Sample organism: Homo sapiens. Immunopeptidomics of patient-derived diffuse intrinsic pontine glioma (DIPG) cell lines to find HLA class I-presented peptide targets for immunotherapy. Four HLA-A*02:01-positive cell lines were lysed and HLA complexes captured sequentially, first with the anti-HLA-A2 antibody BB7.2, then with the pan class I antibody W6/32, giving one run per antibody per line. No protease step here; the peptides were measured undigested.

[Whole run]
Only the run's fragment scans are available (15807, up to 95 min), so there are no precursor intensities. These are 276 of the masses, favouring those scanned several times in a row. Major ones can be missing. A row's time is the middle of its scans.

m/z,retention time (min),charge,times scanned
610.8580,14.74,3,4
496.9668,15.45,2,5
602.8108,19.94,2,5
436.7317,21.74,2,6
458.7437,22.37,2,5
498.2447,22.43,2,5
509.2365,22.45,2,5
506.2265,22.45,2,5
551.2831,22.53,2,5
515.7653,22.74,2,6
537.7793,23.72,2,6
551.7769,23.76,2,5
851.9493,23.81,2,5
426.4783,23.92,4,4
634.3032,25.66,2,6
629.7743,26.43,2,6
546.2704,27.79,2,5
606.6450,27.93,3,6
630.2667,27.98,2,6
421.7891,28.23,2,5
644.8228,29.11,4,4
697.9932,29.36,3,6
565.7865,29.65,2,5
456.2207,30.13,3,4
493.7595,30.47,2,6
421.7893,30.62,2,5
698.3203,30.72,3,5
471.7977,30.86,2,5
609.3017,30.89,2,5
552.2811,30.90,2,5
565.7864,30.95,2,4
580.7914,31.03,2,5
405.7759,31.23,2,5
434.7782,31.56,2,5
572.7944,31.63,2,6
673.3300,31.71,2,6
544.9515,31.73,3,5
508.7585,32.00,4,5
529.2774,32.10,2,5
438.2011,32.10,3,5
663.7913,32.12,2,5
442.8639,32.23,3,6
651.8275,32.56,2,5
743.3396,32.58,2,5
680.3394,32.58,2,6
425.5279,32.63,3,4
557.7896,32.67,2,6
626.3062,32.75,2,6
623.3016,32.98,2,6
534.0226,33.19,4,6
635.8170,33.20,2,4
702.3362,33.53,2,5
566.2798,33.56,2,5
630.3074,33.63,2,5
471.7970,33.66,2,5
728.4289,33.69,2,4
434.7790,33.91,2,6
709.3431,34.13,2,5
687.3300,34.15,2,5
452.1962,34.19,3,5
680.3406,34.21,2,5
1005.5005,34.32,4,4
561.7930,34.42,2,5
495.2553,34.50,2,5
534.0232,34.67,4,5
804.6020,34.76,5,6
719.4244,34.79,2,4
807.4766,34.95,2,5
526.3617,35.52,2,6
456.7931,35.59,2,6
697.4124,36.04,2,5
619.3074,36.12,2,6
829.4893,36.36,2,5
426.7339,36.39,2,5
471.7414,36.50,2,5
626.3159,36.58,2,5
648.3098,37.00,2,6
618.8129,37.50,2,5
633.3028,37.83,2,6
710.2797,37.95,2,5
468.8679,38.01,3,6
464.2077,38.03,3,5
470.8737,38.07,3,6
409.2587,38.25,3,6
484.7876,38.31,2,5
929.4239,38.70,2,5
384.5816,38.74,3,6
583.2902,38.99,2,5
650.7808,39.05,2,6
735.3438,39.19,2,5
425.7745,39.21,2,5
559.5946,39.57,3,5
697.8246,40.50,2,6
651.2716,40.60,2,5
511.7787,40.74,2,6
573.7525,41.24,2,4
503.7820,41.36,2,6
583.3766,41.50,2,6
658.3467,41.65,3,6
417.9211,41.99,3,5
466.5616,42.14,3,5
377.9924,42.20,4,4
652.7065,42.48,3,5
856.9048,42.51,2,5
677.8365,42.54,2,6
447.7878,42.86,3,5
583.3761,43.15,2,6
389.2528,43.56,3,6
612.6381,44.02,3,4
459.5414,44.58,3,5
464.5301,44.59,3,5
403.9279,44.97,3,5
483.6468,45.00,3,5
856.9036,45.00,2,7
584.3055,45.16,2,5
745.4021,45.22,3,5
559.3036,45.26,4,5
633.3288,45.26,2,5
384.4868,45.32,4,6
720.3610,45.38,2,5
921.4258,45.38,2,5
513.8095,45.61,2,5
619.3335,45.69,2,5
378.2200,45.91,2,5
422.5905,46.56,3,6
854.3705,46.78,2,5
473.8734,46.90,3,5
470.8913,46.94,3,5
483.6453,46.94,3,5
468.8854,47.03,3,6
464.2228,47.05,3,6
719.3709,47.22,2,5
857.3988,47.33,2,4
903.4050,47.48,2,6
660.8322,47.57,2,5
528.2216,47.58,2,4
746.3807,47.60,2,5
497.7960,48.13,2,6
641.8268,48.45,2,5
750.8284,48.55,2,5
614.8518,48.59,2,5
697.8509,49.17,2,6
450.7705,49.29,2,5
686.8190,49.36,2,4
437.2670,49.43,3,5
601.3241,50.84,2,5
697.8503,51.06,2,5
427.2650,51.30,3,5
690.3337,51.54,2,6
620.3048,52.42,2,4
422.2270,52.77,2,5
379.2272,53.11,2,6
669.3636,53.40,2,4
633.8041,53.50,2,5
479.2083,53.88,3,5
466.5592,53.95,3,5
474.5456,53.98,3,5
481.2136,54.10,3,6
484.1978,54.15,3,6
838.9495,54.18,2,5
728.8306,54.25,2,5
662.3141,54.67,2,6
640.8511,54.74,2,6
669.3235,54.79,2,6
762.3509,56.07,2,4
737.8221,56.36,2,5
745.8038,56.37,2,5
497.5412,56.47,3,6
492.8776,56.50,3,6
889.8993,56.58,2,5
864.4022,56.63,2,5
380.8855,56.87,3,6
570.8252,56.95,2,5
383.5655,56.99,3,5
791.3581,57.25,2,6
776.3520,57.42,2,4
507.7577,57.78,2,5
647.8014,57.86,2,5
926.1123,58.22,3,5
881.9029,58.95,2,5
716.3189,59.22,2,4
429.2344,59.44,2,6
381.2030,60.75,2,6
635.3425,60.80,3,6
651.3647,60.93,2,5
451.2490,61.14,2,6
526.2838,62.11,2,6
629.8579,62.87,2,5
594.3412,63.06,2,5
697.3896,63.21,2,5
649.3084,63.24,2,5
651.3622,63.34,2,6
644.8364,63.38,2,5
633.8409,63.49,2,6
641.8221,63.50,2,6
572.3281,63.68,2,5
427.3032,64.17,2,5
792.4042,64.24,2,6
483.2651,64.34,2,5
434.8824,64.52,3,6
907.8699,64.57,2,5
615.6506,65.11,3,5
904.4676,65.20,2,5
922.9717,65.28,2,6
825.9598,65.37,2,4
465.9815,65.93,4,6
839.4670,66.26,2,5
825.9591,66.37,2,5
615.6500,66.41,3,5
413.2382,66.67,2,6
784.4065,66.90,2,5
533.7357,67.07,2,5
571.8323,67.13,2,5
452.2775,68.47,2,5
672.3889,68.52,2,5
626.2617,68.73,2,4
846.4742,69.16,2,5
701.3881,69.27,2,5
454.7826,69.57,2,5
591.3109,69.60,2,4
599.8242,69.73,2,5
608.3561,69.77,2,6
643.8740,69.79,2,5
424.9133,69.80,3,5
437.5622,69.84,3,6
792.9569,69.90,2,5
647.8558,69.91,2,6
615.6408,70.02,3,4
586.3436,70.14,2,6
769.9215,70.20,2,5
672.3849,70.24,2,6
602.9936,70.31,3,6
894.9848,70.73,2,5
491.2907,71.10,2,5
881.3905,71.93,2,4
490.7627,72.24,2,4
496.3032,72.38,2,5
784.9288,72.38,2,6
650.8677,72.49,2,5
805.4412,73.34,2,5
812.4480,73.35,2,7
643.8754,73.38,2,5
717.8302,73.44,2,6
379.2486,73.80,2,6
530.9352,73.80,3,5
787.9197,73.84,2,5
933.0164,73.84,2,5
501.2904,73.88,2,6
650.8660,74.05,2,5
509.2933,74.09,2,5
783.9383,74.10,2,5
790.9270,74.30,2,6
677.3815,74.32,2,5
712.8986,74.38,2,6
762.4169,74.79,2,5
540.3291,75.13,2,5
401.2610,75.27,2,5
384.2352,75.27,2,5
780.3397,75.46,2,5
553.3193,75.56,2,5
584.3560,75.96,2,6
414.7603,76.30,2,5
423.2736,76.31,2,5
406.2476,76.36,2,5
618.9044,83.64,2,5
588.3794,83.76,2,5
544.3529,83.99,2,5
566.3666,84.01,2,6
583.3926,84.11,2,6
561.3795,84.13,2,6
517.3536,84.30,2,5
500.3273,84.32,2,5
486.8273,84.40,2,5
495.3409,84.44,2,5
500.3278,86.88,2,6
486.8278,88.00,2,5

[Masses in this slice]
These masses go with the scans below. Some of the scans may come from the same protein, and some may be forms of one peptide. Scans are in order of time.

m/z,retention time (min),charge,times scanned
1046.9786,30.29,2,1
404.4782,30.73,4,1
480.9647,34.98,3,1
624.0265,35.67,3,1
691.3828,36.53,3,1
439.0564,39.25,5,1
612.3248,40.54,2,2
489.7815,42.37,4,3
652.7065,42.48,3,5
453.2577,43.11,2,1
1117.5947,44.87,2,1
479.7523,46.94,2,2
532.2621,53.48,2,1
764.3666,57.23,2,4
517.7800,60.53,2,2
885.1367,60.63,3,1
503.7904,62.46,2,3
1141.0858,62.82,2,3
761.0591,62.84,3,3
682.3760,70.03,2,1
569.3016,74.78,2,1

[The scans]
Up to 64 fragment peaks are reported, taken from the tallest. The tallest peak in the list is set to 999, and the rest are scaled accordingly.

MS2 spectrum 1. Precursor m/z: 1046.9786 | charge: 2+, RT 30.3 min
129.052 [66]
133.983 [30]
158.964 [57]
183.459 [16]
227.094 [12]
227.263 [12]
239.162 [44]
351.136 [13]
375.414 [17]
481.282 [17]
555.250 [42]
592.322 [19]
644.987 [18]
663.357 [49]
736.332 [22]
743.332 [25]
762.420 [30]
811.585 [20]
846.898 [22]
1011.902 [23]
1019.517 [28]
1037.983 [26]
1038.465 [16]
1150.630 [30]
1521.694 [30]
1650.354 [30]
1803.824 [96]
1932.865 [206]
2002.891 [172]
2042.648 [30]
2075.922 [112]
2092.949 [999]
Proposed peptide: GVLQGHAVQETDDTSHQEAA 90%
Explained peaks: 555.250 is y5, 743.332 is y7, 592.322 is b6, 663.357 is b7, 762.420 is b8, 1019.517 is b10, 1803.824 is b17, 1932.865 is b18, 1521.694 is b15-NH3, 1037.983 is p-H2O^2, 1038.465 is p-NH3^2, 2092.949 is p

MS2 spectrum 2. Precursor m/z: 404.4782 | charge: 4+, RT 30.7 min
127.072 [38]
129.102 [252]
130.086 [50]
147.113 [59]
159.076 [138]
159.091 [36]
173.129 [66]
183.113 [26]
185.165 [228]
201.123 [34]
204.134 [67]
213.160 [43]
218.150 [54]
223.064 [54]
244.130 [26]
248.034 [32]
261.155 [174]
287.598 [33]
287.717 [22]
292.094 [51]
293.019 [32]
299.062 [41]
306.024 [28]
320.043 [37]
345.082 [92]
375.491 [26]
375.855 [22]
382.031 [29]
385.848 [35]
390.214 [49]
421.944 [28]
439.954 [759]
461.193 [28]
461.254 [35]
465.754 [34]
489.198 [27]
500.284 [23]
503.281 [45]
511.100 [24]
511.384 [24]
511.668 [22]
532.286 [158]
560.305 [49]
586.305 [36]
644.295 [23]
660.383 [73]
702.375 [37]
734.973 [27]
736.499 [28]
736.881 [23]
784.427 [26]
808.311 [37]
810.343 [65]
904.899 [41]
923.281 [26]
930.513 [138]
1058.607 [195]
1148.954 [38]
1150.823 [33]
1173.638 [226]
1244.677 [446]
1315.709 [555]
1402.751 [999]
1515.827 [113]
Proposed peptide: VLSAADKGNVKAAWGK 99%
Explained peaks: 147.113 is y1, 204.134 is y2, 390.214 is y3, 461.254 is y4, 532.286 is y5, 660.383 is y6, 930.513 is y9, 1058.607 is y10, 1173.638 is y11, 1244.677 is y12, 1315.709 is y13, 1402.751 is y14, 1515.827 is y15, 213.160 is b2, 129.102 is y1-H2O, 130.086 is y1-NH3, 185.165 is a2, 159.076 is int(SA), 173.129 is int(LS-CO), 183.113 is int(LS-H2O), 201.123 is int(LS), 244.130 is int(DK), 159.091 is imm. W

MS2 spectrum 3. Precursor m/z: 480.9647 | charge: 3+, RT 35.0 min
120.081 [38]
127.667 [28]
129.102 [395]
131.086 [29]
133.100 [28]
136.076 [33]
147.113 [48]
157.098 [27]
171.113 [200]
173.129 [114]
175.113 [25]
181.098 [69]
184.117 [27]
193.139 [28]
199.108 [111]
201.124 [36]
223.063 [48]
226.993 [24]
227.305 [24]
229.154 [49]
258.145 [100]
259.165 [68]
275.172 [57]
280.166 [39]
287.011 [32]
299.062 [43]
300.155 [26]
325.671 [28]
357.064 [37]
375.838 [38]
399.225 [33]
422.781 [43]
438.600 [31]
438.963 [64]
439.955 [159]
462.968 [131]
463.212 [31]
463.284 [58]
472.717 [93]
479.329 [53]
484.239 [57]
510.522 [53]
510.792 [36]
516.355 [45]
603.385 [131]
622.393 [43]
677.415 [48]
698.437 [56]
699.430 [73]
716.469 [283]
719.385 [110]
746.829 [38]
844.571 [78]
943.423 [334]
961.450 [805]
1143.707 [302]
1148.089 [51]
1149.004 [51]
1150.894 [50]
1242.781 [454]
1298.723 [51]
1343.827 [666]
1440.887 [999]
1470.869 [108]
Proposed peptide: PTVGELKLSKIQK 99%
Explained peaks: 147.113 is y1, 275.172 is y2, 516.355 is y4, 603.385 is y5, 716.469 is y6, 844.571 is y7, 422.781 is y7^2, 479.329 is y8^2, 1143.707 is y10, 1242.781 is y11, 1343.827 is y12, 199.108 is b2, 484.239 is b5, 129.102 is y1-H2O, 258.145 is y2-NH3, 181.098 is b2-H2O, 280.166 is b3-H2O, 171.113 is a2, 1440.887 is p, 300.155 is int(GEL), 399.225 is int(VGEL)

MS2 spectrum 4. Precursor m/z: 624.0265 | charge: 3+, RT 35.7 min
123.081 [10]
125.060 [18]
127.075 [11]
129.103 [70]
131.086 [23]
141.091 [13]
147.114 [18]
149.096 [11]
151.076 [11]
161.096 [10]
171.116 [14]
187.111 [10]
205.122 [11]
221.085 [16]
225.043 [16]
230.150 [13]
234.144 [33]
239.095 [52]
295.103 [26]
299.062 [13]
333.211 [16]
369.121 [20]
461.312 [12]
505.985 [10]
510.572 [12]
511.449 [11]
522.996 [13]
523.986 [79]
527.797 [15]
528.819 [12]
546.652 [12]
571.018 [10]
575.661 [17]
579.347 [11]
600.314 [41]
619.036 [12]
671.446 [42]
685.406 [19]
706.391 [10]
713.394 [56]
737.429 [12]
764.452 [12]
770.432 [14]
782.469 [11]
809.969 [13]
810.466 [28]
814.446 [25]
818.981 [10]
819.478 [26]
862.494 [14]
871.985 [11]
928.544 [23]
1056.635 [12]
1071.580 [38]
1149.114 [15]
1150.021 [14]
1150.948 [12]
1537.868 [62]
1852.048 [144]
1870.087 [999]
Proposed peptide: RADLSGITKEQPLKVSK 99%
Explained peaks: 147.114 is y1, 234.144 is y2, 333.211 is y3, 461.312 is y4, 671.446 is y6, 928.544 is y8, 1056.635 is y9, 528.819 is y9^2, 579.347 is y10^2, 764.452 is y14^2, 600.314 is b6, 713.394 is b7, 814.446 is b8, 1071.580 is b10, 1537.868 is b14, 818.981 is b15^2, 862.494 is b16^2, 129.103 is y1-H2O, 782.469 is y7-NH3, 809.969 is b15-H2O^2, 810.466 is b15-NH3^2, 1870.087 is p

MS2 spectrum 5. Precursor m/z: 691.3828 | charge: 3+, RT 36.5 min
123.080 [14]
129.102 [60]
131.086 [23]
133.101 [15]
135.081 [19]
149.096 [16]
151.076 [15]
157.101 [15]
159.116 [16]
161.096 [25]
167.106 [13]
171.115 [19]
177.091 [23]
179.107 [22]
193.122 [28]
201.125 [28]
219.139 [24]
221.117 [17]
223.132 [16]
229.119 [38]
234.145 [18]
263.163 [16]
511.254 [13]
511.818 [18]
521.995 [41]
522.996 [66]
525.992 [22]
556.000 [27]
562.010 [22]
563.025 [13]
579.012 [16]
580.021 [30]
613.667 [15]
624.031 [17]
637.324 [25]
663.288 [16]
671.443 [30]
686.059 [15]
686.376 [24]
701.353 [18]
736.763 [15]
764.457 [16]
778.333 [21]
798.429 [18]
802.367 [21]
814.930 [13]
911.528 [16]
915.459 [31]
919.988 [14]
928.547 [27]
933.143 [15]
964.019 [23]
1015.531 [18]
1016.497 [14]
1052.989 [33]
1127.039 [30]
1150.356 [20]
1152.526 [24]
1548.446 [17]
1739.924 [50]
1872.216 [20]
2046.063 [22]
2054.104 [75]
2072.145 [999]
Relative to scan 4, the neutral mass is about 202.07 Da heavier. Recurring here: scan 4's y2, y6, y8 and y14^2. Moved by the same mass: that scan's b6 to 802.367 (b8 here), b7 to 915.459 (b9 here), b8 to 1016.497 (b10 here), b14 to 1739.924 (b16 here).
Proposed peptide: SDRADLSGITKEQPLKVSK 90%
Explained peaks: 234.145 is y2, 671.443 is y6, 928.547 is y8, 764.457 is y14^2, 624.031 is y17^3, 802.367 is b8, 915.459 is b9, 1016.497 is b10, 637.324 is b12^2, 701.353 is b13^2, 1739.924 is b16, 129.102 is y1-H2O, 911.528 is y8-NH3

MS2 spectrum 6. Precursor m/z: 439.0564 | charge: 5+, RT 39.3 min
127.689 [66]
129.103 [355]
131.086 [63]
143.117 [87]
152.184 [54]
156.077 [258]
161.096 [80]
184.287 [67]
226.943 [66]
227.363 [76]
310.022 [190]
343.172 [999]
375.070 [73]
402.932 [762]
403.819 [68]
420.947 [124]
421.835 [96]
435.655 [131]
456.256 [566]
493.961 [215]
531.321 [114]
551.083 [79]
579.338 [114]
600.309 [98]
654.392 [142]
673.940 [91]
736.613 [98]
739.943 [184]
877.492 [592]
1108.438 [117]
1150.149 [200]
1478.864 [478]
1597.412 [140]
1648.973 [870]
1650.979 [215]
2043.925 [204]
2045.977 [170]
Relative to scan 4, this peptide measures about 321.19 Da heavier. Recurring here: that scan's b6. Moved by the same mass, divided by the ion's charge: that scan's y3 to 654.392 (y6 here), y10^2 to 739.943 (y13^2 here).
Proposed peptide: RADLSGITKEQPLKVSKALH 90%
Explained peaks: 156.077 is y1, 654.392 is y6, 1478.864 is y13, 739.943 is y13^2, 531.321 is y14^3, 1648.973 is y15, 579.338 is y16^3, 343.172 is b3, 456.256 is b4, 600.309 is b6, 435.655 is p-NH3^5

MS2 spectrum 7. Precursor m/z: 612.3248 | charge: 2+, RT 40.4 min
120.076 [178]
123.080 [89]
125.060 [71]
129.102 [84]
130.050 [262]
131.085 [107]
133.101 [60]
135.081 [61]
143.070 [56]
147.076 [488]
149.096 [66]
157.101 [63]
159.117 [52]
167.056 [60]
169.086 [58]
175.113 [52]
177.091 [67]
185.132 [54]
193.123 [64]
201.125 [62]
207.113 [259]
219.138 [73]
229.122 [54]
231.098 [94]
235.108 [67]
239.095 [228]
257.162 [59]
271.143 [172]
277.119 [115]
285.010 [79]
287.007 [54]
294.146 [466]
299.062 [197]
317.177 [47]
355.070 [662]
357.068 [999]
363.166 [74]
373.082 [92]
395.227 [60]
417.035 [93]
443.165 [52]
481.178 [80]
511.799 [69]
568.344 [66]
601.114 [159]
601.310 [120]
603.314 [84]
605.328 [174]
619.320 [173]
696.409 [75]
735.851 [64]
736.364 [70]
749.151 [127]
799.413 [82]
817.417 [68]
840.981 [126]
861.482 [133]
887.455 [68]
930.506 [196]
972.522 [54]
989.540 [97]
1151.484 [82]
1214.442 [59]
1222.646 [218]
Proposed peptide: AYQKQPTIFQ 95%
Explained peaks: 147.076 is y1, 294.146 is y2, 605.328 is y5, 861.482 is y7, 989.540 is y8, 235.108 is b2, 363.166 is b3, 619.320 is b5, 817.417 is b7, 930.506 is b8, 130.050 is y1-NH3, 277.119 is y2-NH3, 972.522 is y8-NH3, 601.310 is b5-H2O, 799.413 is b7-H2O, 207.113 is a2, 603.314 is p-H2O^2

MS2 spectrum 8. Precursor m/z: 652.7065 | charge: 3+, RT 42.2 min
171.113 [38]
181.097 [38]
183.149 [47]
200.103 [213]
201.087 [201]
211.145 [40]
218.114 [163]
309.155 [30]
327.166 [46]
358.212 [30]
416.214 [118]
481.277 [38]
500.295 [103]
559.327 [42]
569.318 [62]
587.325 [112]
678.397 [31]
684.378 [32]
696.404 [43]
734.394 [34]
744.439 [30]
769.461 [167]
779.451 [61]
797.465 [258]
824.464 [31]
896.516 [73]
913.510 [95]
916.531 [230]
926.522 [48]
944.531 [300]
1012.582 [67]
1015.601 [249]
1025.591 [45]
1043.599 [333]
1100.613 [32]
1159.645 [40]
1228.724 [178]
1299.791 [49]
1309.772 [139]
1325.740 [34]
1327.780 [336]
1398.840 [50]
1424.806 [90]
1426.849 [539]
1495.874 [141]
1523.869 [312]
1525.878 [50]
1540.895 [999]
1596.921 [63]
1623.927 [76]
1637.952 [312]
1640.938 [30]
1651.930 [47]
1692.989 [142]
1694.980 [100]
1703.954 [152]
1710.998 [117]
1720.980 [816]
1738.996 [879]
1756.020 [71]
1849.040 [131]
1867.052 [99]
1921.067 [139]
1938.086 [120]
Proposed peptide: RNTKSPLFVGKVVNPTQA 99%
Explained peaks: 218.114 is y2, 416.214 is y4, 913.510 is y9, 1012.582 is y10, 1159.645 is y11, 500.295 is b4, 587.325 is b5, 684.378 is b6, 797.465 is b7, 944.531 is b8, 1043.599 is b9, 1100.613 is b10, 1228.724 is b11, 1327.780 is b12, 1426.849 is b13, 1540.895 is b14, 1637.952 is b15, 1738.996 is b16, 1867.052 is b17, 200.103 is y2-H2O, 201.087 is y2-NH3, 569.318 is b5-H2O, 779.451 is b7-H2O, 926.522 is b8-H2O, 1025.591 is b9-H2O, 1309.772 is b12-H2O, 1523.869 is b14-NH3, 1720.980 is b16-H2O, 1849.040 is b17-H2O, 559.327 is a5, 916.531 is a8, 1015.601 is a9, 1299.791 is a12, 1710.998 is a16, 183.149 is int(PL-CO), 211.145 is int(PL), 309.155 is int(PTQ-H2O), 327.166 is int(PTQ), 358.212 is int(PLF)

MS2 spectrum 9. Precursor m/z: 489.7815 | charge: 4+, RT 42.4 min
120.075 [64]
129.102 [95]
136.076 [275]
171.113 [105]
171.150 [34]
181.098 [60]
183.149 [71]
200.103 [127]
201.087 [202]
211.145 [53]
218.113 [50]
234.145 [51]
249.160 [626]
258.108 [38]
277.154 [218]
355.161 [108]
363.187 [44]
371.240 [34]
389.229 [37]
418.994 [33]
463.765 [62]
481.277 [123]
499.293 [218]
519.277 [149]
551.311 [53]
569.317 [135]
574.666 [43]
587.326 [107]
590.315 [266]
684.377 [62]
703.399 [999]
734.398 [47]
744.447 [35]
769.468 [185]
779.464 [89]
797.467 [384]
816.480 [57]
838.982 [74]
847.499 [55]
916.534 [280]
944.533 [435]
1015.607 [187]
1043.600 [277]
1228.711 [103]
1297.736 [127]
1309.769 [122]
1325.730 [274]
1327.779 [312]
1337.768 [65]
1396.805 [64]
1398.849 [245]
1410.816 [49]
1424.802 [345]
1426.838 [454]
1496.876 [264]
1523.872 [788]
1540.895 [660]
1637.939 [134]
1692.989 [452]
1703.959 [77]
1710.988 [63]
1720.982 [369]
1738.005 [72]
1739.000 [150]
The same neutral mass as scan 8, in a different charge state and at about the same time. Recurring here: scan 8's b9, b11, b12, b13, b14, b15, b16 and y2.
Proposed peptide: RNTKSPLFVGKVVNPTQA 99%
Explained peaks: 218.113 is y2, 587.326 is b5, 684.377 is b6, 797.467 is b7, 944.533 is b8, 1043.600 is b9, 1228.711 is b11, 1327.779 is b12, 1426.838 is b13, 1540.895 is b14, 1637.939 is b15, 1739.000 is b16, 200.103 is y2-H2O, 201.087 is y2-NH3, 569.317 is b5-H2O, 779.464 is b7-H2O, 463.765 is b8-H2O^2, 1309.769 is b12-H2O, 1523.872 is b14-NH3, 1720.982 is b16-H2O, 769.468 is a7, 916.534 is a8, 1015.607 is a9, 1398.849 is a13, 183.149 is int(PL-CO), 211.145 is int(PL)

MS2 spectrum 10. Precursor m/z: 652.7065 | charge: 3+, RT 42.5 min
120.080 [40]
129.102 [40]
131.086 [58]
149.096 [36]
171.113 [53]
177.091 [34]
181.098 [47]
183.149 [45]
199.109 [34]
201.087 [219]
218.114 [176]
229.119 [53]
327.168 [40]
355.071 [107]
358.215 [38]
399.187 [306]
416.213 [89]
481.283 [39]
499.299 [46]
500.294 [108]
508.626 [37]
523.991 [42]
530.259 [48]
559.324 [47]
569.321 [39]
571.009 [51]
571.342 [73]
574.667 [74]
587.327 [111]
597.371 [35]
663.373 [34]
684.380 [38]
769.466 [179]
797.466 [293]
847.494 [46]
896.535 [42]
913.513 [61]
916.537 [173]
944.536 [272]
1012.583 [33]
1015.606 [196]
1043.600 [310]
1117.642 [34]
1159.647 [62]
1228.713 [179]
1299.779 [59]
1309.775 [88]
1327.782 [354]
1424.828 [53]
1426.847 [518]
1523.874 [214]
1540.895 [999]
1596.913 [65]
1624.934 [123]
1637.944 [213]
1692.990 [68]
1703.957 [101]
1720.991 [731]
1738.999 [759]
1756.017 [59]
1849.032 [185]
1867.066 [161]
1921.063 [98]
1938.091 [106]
The same precursor as scan 8 and at about the same time. Recurring here: that scan's b15, b16, b17, y2, y4, y9, y10 and y11.
Proposed peptide: RNTKSPLFVGKVVNPTQA 99%
Explained peaks: 218.114 is y2, 416.213 is y4, 530.259 is y5, 913.513 is y9, 1012.583 is y10, 1159.647 is y11, 500.294 is b4, 587.327 is b5, 684.380 is b6, 797.466 is b7, 944.536 is b8, 1043.600 is b9, 1228.713 is b11, 1327.782 is b12, 1426.847 is b13, 1540.895 is b14, 1637.944 is b15, 1738.999 is b16, 1867.066 is b17, 201.087 is y2-NH3, 399.187 is y4-NH3, 569.321 is b5-H2O, 1309.775 is b12-H2O, 1523.874 is b14-NH3, 1720.991 is b16-H2O, 1849.032 is b17-H2O, 769.466 is a7, 916.537 is a8, 1015.606 is a9, 171.113 is int(PT-CO), 181.098 is int(PT-H2O), 199.109 is int(PT), 327.168 is int(PTQ), 358.215 is int(PLF), 120.080 is imm. F

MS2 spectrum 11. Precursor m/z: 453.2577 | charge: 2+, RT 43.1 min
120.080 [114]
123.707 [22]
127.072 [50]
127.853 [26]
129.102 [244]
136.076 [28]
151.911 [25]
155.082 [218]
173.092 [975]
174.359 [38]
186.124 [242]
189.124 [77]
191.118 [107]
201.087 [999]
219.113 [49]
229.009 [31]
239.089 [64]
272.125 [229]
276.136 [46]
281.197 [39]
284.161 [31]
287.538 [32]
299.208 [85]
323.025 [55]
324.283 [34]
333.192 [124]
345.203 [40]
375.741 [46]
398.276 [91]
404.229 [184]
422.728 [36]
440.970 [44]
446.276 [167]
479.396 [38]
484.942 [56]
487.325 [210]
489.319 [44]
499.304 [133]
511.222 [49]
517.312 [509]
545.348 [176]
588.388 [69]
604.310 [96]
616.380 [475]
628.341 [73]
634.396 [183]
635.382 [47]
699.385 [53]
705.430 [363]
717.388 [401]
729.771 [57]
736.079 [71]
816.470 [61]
Proposed peptide: AEAFGKIVA 99%
Explained peaks: 189.124 is y2, 487.325 is y5, 634.396 is y6, 705.430 is y7, 201.087 is b2, 272.125 is b3, 604.310 is b6, 717.388 is b7, 816.470 is b8, 699.385 is b7-H2O, 173.092 is a2, 186.124 is int(GK), 191.118 is int(AF-CO), 219.113 is int(AF), 276.136 is int(AFG), 299.208 is int(GKI), 333.192 is int(FGK), 398.276 is int(GKIV), 404.229 is int(AFGK), 446.276 is int(FGKI), 120.080 is imm. F

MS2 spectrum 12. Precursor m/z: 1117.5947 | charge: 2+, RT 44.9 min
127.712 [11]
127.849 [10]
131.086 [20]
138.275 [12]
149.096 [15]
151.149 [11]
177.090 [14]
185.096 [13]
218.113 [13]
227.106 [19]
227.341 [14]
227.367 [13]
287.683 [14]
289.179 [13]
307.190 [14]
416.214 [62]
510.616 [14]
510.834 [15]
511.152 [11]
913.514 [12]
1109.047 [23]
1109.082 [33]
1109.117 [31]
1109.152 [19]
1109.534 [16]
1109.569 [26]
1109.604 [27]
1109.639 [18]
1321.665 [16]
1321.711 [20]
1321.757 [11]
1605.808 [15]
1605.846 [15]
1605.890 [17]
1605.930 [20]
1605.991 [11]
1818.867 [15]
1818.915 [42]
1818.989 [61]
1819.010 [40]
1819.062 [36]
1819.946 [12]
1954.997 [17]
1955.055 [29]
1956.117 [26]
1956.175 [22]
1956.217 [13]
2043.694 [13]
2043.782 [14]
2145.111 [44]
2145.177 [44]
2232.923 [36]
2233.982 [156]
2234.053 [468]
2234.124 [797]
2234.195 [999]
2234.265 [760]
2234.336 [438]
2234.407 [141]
Compared with scan 8, the neutral mass is about 278.08 Da heavier. The peaks in common include scan 8's y2, y4 and y9. Moved by the same mass: that scan's b12 to 1605.890 (b14 here), b14 to 1818.989 (b16 here).
Proposed peptide: YDRNTKSPLFVGKVVNPTQA 90%
Explained peaks: 218.113 is y2, 416.214 is y4, 913.514 is y9, 1956.117 is y18, 1321.711 is b11, 1605.890 is b14, 1818.989 is b16, 2145.177 is b19, 1109.082 is p-NH3^2, 2234.195 is p

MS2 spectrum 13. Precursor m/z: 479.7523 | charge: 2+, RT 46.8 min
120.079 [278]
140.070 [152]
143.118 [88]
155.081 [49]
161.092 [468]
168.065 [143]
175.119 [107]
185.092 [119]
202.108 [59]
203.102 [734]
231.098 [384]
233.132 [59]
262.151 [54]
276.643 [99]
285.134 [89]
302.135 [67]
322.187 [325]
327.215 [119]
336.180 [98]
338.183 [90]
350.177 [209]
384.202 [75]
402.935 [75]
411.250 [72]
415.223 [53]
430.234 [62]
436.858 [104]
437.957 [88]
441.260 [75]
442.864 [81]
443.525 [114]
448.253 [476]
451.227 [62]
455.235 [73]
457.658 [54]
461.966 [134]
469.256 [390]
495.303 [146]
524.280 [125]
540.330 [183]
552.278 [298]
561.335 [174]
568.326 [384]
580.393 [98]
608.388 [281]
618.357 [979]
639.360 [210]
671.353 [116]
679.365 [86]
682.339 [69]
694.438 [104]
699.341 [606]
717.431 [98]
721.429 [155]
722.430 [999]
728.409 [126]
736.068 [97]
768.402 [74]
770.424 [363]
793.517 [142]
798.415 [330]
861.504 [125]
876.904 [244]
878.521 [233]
Proposed peptide: TEALHFVAA 98%
Explained peaks: 161.092 is y2, 728.409 is y7, 231.098 is b2, 302.135 is b3, 415.223 is b4, 552.278 is b5, 276.643 is b5^2, 699.341 is b6, 350.177 is b6^2, 798.415 is b7, 203.102 is a2, 524.280 is a5, 671.353 is a6, 770.424 is a7, 322.187 is int(ALH), 384.202 is int(HFV), 451.227 is int(EALH), 469.256 is int(ALHF), 120.079 is imm. F

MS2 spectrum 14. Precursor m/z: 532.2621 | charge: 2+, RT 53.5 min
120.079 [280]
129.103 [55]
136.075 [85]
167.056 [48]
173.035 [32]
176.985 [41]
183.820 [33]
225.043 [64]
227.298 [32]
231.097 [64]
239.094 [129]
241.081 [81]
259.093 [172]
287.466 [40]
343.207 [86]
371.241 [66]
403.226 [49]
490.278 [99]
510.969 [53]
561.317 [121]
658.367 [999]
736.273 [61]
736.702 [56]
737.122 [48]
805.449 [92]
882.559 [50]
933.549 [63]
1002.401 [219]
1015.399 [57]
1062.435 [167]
Proposed peptide: EEFPAFPRA 99%
Explained peaks: 343.207 is y3, 490.278 is y4, 561.317 is y5, 658.367 is y6, 805.449 is y7, 403.226 is y7^2, 259.093 is b2, 241.081 is b2-H2O, 231.097 is a2, 120.079 is imm. F

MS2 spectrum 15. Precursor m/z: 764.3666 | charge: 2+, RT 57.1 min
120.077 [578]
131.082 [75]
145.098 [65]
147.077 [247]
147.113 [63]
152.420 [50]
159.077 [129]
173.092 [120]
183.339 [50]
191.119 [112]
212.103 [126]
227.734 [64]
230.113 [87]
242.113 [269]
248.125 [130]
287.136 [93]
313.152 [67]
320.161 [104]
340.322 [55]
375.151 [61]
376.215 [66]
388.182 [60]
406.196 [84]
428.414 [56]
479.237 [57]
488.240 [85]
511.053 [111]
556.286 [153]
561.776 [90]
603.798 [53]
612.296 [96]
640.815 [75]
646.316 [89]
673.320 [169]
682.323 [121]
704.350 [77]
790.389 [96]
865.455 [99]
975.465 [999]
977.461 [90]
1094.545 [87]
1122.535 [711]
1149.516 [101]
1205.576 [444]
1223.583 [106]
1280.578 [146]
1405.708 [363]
Proposed peptide: AFTVHFSGQFTGTAG 99%
Explained peaks: 147.077 is y2, 248.125 is y3, 406.196 is y5, 320.161 is b3, 556.286 is b5, 790.389 is b7, 975.465 is b9, 488.240 is b9^2, 1122.535 is b10, 561.776 is b10^2, 1223.583 is b11, 612.296 is b11^2, 640.815 is b12^2, 230.113 is y3-H2O, 287.136 is y4-H2O, 388.182 is y5-H2O, 646.316 is y13-H2O^2, 479.237 is b9-H2O^2, 1205.576 is b11-H2O, 682.323 is b13-H2O^2, 191.119 is a2, 1094.545 is a10, 131.082 is int(TG-CO), 145.098 is int(TA-CO), 159.077 is int(TG), 173.092 is int(TA)

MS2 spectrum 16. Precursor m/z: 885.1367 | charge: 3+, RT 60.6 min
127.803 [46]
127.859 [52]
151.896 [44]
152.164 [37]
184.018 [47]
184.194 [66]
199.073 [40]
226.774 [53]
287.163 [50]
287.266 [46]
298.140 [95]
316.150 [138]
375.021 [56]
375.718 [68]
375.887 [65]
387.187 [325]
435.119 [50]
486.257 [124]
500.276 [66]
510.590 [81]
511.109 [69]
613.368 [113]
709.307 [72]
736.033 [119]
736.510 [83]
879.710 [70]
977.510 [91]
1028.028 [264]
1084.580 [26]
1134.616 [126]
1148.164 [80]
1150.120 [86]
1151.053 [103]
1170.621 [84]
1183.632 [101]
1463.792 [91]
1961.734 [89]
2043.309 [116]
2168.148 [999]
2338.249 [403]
Proposed peptide: [Acetyl]-SSVAVLTQESFAEHRSGLVPQQIK 90%
Explained peaks: 613.368 is y5, 977.510 is y17^2, 1028.028 is y18^2, 2168.148 is y19, 1084.580 is y19^2, 2338.249 is y21, 316.150 is b3, 387.187 is b4, 486.257 is b5, 199.073 is b2-H2O, 298.140 is b3-H2O

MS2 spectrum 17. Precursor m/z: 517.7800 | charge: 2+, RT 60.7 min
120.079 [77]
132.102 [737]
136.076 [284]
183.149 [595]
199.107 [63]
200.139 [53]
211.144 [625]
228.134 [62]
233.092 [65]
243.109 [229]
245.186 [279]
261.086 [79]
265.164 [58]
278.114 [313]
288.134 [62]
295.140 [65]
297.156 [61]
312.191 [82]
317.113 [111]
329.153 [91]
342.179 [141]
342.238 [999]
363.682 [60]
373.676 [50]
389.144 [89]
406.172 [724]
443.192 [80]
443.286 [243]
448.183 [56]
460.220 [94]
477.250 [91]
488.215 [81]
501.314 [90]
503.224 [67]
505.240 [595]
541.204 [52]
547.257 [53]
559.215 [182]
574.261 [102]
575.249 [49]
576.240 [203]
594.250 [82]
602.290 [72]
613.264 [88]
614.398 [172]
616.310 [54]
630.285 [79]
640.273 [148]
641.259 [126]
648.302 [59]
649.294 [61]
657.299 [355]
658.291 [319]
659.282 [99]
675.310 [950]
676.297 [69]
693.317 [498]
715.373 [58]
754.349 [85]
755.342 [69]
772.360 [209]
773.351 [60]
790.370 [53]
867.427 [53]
Proposed peptide: YNQVSTPLL 99%
Explained peaks: 132.102 is y1, 245.186 is y2, 342.238 is y3, 443.286 is y4, 278.114 is b2, 406.172 is b3, 505.240 is b4, 693.317 is b6, 790.370 is b7, 261.086 is b2-NH3, 389.144 is b3-NH3, 488.215 is b4-NH3, 574.261 is b5-H2O, 575.249 is b5-NH3, 675.310 is b6-H2O, 676.297 is b6-NH3, 772.360 is b7-H2O, 773.351 is b7-NH3, 183.149 is int(PL-CO), 199.107 is int(TP), 200.139 is int(QV-CO), 211.144 is int(PL), 228.134 is int(QV), 243.109 is int(NQ), 312.191 is int(TPL), 342.179 is int(NQV), 136.076 is imm. Y

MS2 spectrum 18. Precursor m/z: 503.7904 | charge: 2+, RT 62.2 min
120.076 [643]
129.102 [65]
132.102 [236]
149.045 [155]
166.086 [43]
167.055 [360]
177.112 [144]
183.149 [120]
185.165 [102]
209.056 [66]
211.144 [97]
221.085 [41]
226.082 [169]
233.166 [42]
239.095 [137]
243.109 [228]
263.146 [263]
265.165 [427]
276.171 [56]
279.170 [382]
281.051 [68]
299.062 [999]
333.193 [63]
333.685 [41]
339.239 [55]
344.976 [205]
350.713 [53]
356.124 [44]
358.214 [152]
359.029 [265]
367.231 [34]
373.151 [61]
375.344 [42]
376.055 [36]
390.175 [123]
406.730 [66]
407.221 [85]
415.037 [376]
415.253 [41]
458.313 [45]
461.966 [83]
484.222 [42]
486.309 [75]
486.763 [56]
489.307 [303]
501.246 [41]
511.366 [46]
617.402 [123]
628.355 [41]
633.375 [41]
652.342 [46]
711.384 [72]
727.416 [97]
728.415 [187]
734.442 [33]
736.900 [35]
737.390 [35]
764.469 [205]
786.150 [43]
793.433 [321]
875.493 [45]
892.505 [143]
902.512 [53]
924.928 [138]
Proposed peptide: NQFKPIFL 98%
Explained peaks: 132.102 is y1, 279.170 is y2, 489.307 is y4, 617.402 is y5, 764.469 is y6, 243.109 is b2, 390.175 is b3, 728.415 is b6, 226.082 is b2-NH3, 373.151 is b3-NH3, 501.246 is b4-NH3, 711.384 is b6-NH3, 339.239 is int(KPI), 358.214 is int(PIF), 486.309 is int(FKPI)

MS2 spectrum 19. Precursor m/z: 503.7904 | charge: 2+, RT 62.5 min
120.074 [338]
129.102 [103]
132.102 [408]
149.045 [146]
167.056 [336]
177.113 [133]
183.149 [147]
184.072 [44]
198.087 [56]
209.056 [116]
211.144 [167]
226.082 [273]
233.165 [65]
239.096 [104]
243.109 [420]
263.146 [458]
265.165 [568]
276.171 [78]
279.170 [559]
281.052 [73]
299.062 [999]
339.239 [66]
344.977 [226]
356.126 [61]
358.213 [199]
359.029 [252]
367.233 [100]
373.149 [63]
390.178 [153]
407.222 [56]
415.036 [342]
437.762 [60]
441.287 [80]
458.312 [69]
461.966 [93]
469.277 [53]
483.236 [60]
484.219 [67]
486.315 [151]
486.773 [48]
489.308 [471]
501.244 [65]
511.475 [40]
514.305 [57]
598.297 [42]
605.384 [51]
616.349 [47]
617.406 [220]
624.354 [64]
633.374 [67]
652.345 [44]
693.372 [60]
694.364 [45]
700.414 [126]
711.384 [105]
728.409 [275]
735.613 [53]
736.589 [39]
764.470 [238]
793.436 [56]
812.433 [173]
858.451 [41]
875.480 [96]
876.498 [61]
The same precursor as scan 18 and at about the same time. Shared peaks include that scan's b2, b3, b6, y1, y2, y4, y5 and y6.
Proposed peptide: NQFKPIFL 98%
Explained peaks: 132.102 is y1, 279.170 is y2, 489.308 is y4, 617.406 is y5, 764.470 is y6, 243.109 is b2, 390.178 is b3, 728.409 is b6, 875.480 is b7, 226.082 is b2-NH3, 373.149 is b3-NH3, 501.244 is b4-NH3, 598.297 is b5-NH3, 711.384 is b6-NH3, 858.451 is b7-NH3, 700.414 is a6, 339.239 is int(KPI), 358.213 is int(PIF)

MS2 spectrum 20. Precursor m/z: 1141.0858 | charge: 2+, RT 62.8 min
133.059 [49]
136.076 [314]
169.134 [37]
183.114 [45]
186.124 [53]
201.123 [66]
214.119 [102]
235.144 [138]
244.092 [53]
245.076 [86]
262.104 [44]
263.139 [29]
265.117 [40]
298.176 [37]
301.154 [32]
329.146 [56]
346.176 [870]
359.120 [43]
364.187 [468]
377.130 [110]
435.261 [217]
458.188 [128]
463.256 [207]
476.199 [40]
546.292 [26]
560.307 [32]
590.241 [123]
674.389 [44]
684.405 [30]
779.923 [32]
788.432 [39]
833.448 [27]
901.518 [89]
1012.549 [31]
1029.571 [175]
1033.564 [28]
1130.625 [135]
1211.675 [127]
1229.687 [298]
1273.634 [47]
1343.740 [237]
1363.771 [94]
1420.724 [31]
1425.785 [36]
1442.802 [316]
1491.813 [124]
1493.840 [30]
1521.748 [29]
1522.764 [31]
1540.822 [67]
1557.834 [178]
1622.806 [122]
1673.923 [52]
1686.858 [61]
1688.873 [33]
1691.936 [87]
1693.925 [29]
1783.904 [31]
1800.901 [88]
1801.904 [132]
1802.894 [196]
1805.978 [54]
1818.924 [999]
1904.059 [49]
Proposed peptide: VTYVPVTTFKNLQTVNVDEN 99%
Explained peaks: 133.059 is y1, 262.104 is y2, 377.130 is y3, 476.199 is y4, 590.241 is y5, 1273.634 is y11, 1521.748 is y13, 1622.806 is y14, 1818.924 is y16, 201.123 is b2, 364.187 is b3, 463.256 is b4, 560.307 is b5, 1363.771 is b12, 1491.813 is b13, 1691.936 is b15, 1805.978 is b16, 244.092 is y2-H2O, 245.076 is y2-NH3, 359.120 is y3-H2O, 458.188 is y4-H2O, 1800.901 is y16-H2O, 1801.904 is y16-NH3, 183.114 is b2-H2O, 346.176 is b3-H2O, 788.432 is b14-NH3^2, 1673.923 is b15-H2O, 435.261 is a4, 186.124 is int(VN-CO), 214.119 is int(VN), 235.144 is int(YV-CO), 263.139 is int(YV), 265.117 is int(TY), 298.176 is int(PVT), 329.146 is int(NVD), 546.292 is int(PVTTF), 674.389 is int(PVTTFK), 136.076 is imm. Y, 1802.894 is y16-NH3 M+1

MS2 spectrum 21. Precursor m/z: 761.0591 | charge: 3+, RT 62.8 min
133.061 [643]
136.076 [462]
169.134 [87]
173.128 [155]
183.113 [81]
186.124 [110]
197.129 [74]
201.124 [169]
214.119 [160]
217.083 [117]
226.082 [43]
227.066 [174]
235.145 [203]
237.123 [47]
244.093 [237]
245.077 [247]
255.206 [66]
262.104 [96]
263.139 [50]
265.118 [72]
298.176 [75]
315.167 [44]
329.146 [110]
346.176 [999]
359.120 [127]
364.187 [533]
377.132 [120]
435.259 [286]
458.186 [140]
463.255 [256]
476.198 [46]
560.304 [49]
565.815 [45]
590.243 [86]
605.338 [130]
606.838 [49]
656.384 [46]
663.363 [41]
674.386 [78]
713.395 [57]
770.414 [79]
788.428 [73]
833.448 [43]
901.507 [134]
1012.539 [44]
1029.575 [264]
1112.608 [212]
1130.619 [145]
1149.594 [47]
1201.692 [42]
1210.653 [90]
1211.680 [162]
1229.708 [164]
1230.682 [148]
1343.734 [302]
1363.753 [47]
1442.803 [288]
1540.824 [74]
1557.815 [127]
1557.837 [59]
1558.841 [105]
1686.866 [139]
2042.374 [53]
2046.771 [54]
The same neutral mass as scan 20, at another charge and at about the same time. Shared peaks include that scan's b4, b5, b12, y1, y2, y3, y4 and y5.
Proposed peptide: VTYVPVTTFKNLQTVNVDEN 99%
Explained peaks: 133.061 is y1, 262.104 is y2, 377.132 is y3, 476.198 is y4, 590.243 is y5, 201.124 is b2, 364.187 is b3, 463.255 is b4, 560.304 is b5, 1363.753 is b12, 244.093 is y2-H2O, 245.077 is y2-NH3, 359.120 is y3-H2O, 458.186 is y4-H2O, 183.113 is b2-H2O, 346.176 is b3-H2O, 788.428 is b14-NH3^2, 173.128 is a2, 435.259 is a4, 169.134 is int(VP-CO), 186.124 is int(VN-CO), 197.129 is int(VP), 214.119 is int(VN), 235.145 is int(YV-CO), 237.123 is int(TY-CO), 263.139 is int(YV), 265.118 is int(TY), 298.176 is int(PVT), 315.167 is int(TVN), 329.146 is int(NVD), 674.386 is int(PVTTFK), 136.076 is imm. Y

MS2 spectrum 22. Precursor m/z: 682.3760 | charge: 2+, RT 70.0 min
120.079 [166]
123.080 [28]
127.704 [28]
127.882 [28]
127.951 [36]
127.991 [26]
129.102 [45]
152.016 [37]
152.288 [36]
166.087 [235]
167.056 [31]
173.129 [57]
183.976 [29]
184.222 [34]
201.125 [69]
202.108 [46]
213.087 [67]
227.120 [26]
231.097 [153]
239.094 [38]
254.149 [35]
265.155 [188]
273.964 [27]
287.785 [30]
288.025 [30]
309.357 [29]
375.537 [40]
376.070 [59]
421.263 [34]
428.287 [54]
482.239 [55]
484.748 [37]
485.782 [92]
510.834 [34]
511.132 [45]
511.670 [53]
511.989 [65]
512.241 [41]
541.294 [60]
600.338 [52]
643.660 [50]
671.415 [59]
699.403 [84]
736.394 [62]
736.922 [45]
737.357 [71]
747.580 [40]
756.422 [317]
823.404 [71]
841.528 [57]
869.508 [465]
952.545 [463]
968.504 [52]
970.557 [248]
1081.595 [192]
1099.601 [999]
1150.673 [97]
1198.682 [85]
Proposed peptide: KSVLGDVGITEVF 99%
Explained peaks: 166.087 is y1, 265.155 is y2, 428.287 is b4, 600.338 is b6, 699.403 is b7, 756.422 is b8, 869.508 is b9, 970.557 is b10, 485.782 is b10^2, 1099.601 is b11, 952.545 is b10-H2O, 1081.595 is b11-H2O, 541.294 is b11-H2O^2, 213.087 is int(TE-H2O), 231.097 is int(TE), 120.079 is imm. F

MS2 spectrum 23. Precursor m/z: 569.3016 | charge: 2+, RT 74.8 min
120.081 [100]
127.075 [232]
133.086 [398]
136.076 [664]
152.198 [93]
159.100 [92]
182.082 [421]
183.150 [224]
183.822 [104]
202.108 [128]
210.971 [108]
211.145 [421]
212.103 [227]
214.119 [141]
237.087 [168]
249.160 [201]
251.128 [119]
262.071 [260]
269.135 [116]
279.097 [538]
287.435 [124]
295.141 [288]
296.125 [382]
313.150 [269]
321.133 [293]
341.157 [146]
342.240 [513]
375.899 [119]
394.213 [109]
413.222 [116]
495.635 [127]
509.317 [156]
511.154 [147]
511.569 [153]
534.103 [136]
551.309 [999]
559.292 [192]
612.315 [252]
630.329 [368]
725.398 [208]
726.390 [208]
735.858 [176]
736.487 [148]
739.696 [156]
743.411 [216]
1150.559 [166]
Proposed peptide: PNTVFALVNY 99%
Explained peaks: 182.082 is y1, 296.125 is y2, 726.390 is y6, 212.103 is b2, 313.150 is b3, 559.292 is b5, 630.329 is b6, 743.411 is b7, 279.097 is y2-NH3, 295.141 is b3-H2O, 394.213 is b4-H2O, 612.315 is b6-H2O, 725.398 is b7-H2O, 214.119 is int(VN), 120.081 is imm. F, 136.076 is imm. Y

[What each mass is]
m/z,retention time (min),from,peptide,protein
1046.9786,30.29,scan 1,GVLQGHAVQETDDTSHQEAA,"SERPINA1 of Bos taurus, a contaminant"
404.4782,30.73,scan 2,VLSAADKGNVKAAWGK,"HBA of Bos taurus (or a close relative), a contaminant"
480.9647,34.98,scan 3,PTVGELKLSKIQK,ITIH2
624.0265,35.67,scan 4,RADLSGITKEQPLKVSK,"SERPINA1 of Bos taurus, a contaminant"
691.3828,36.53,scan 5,SDRADLSGITKEQPLKVSK,"SERPINA1 of Bos taurus, a contaminant"
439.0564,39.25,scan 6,RADLSGITKEQPLKVSKALH,"SERPINA1 of Bos taurus, a contaminant"
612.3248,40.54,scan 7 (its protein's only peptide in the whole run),AYQKQPTIFQ,RPS11 (rests on one peptide)
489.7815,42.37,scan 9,RNTKSPLFVGKVVNPTQA,"SERPINA1 of Bos taurus, a contaminant"
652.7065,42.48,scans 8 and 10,RNTKSPLFVGKVVNPTQA,"SERPINA1 of Bos taurus, a contaminant"
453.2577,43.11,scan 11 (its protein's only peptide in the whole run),AEAFGKIVA,TRIM28 (rests on one peptide)
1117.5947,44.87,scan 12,YDRNTKSPLFVGKVVNPTQA,"SERPINA1 of Bos taurus, a contaminant"
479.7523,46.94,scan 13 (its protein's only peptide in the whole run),TEALHFVAA,CENPB (rests on one peptide)
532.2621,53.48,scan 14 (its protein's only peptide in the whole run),EEFPAFPRA,SNX15 (rests on one peptide)
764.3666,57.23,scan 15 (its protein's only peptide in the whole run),AFTVHFSGQFTGTAG,WT1 (rests on one peptide)
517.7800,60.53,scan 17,YNQVSTPLL,ITIH2
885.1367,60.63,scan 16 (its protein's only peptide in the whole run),[Acetyl]-SSVAVLTQESFAEHRSGLVPQQIK,HDLBP (rests on one peptide)
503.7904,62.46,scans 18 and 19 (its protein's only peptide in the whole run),NQFKPIFL,AARS1 (or a close relative) (rests on one peptide)
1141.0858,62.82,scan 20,VTYVPVTTFKNLQTVNVDEN,RPL31
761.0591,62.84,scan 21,VTYVPVTTFKNLQTVNVDEN,RPL31
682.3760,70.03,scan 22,KSVLGDVGITEVF,"SERPINA1 of Bos taurus, a contaminant"
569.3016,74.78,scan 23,PNTVFALVNY,"SERPINA1 of Bos taurus, a contaminant"

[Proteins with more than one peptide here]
- Scans 1, 4, 5, 6, 8, 9, 10, 12, 22 and 23: 8 peptides of Alpha-1-antiproteinase (SERPINA1, P34955, Bos taurus), a common contaminant. These scans cover residues 25-44, 200-209, 322-356 and 397-416 of its 416 residues.
- Scans 3 and 17: 2 peptides of Inter-alpha-trypsin inhibitor heavy chain H2 (ITIH2, P19823). These scans cover residues 424-436 and 490-498 of its 946 residues.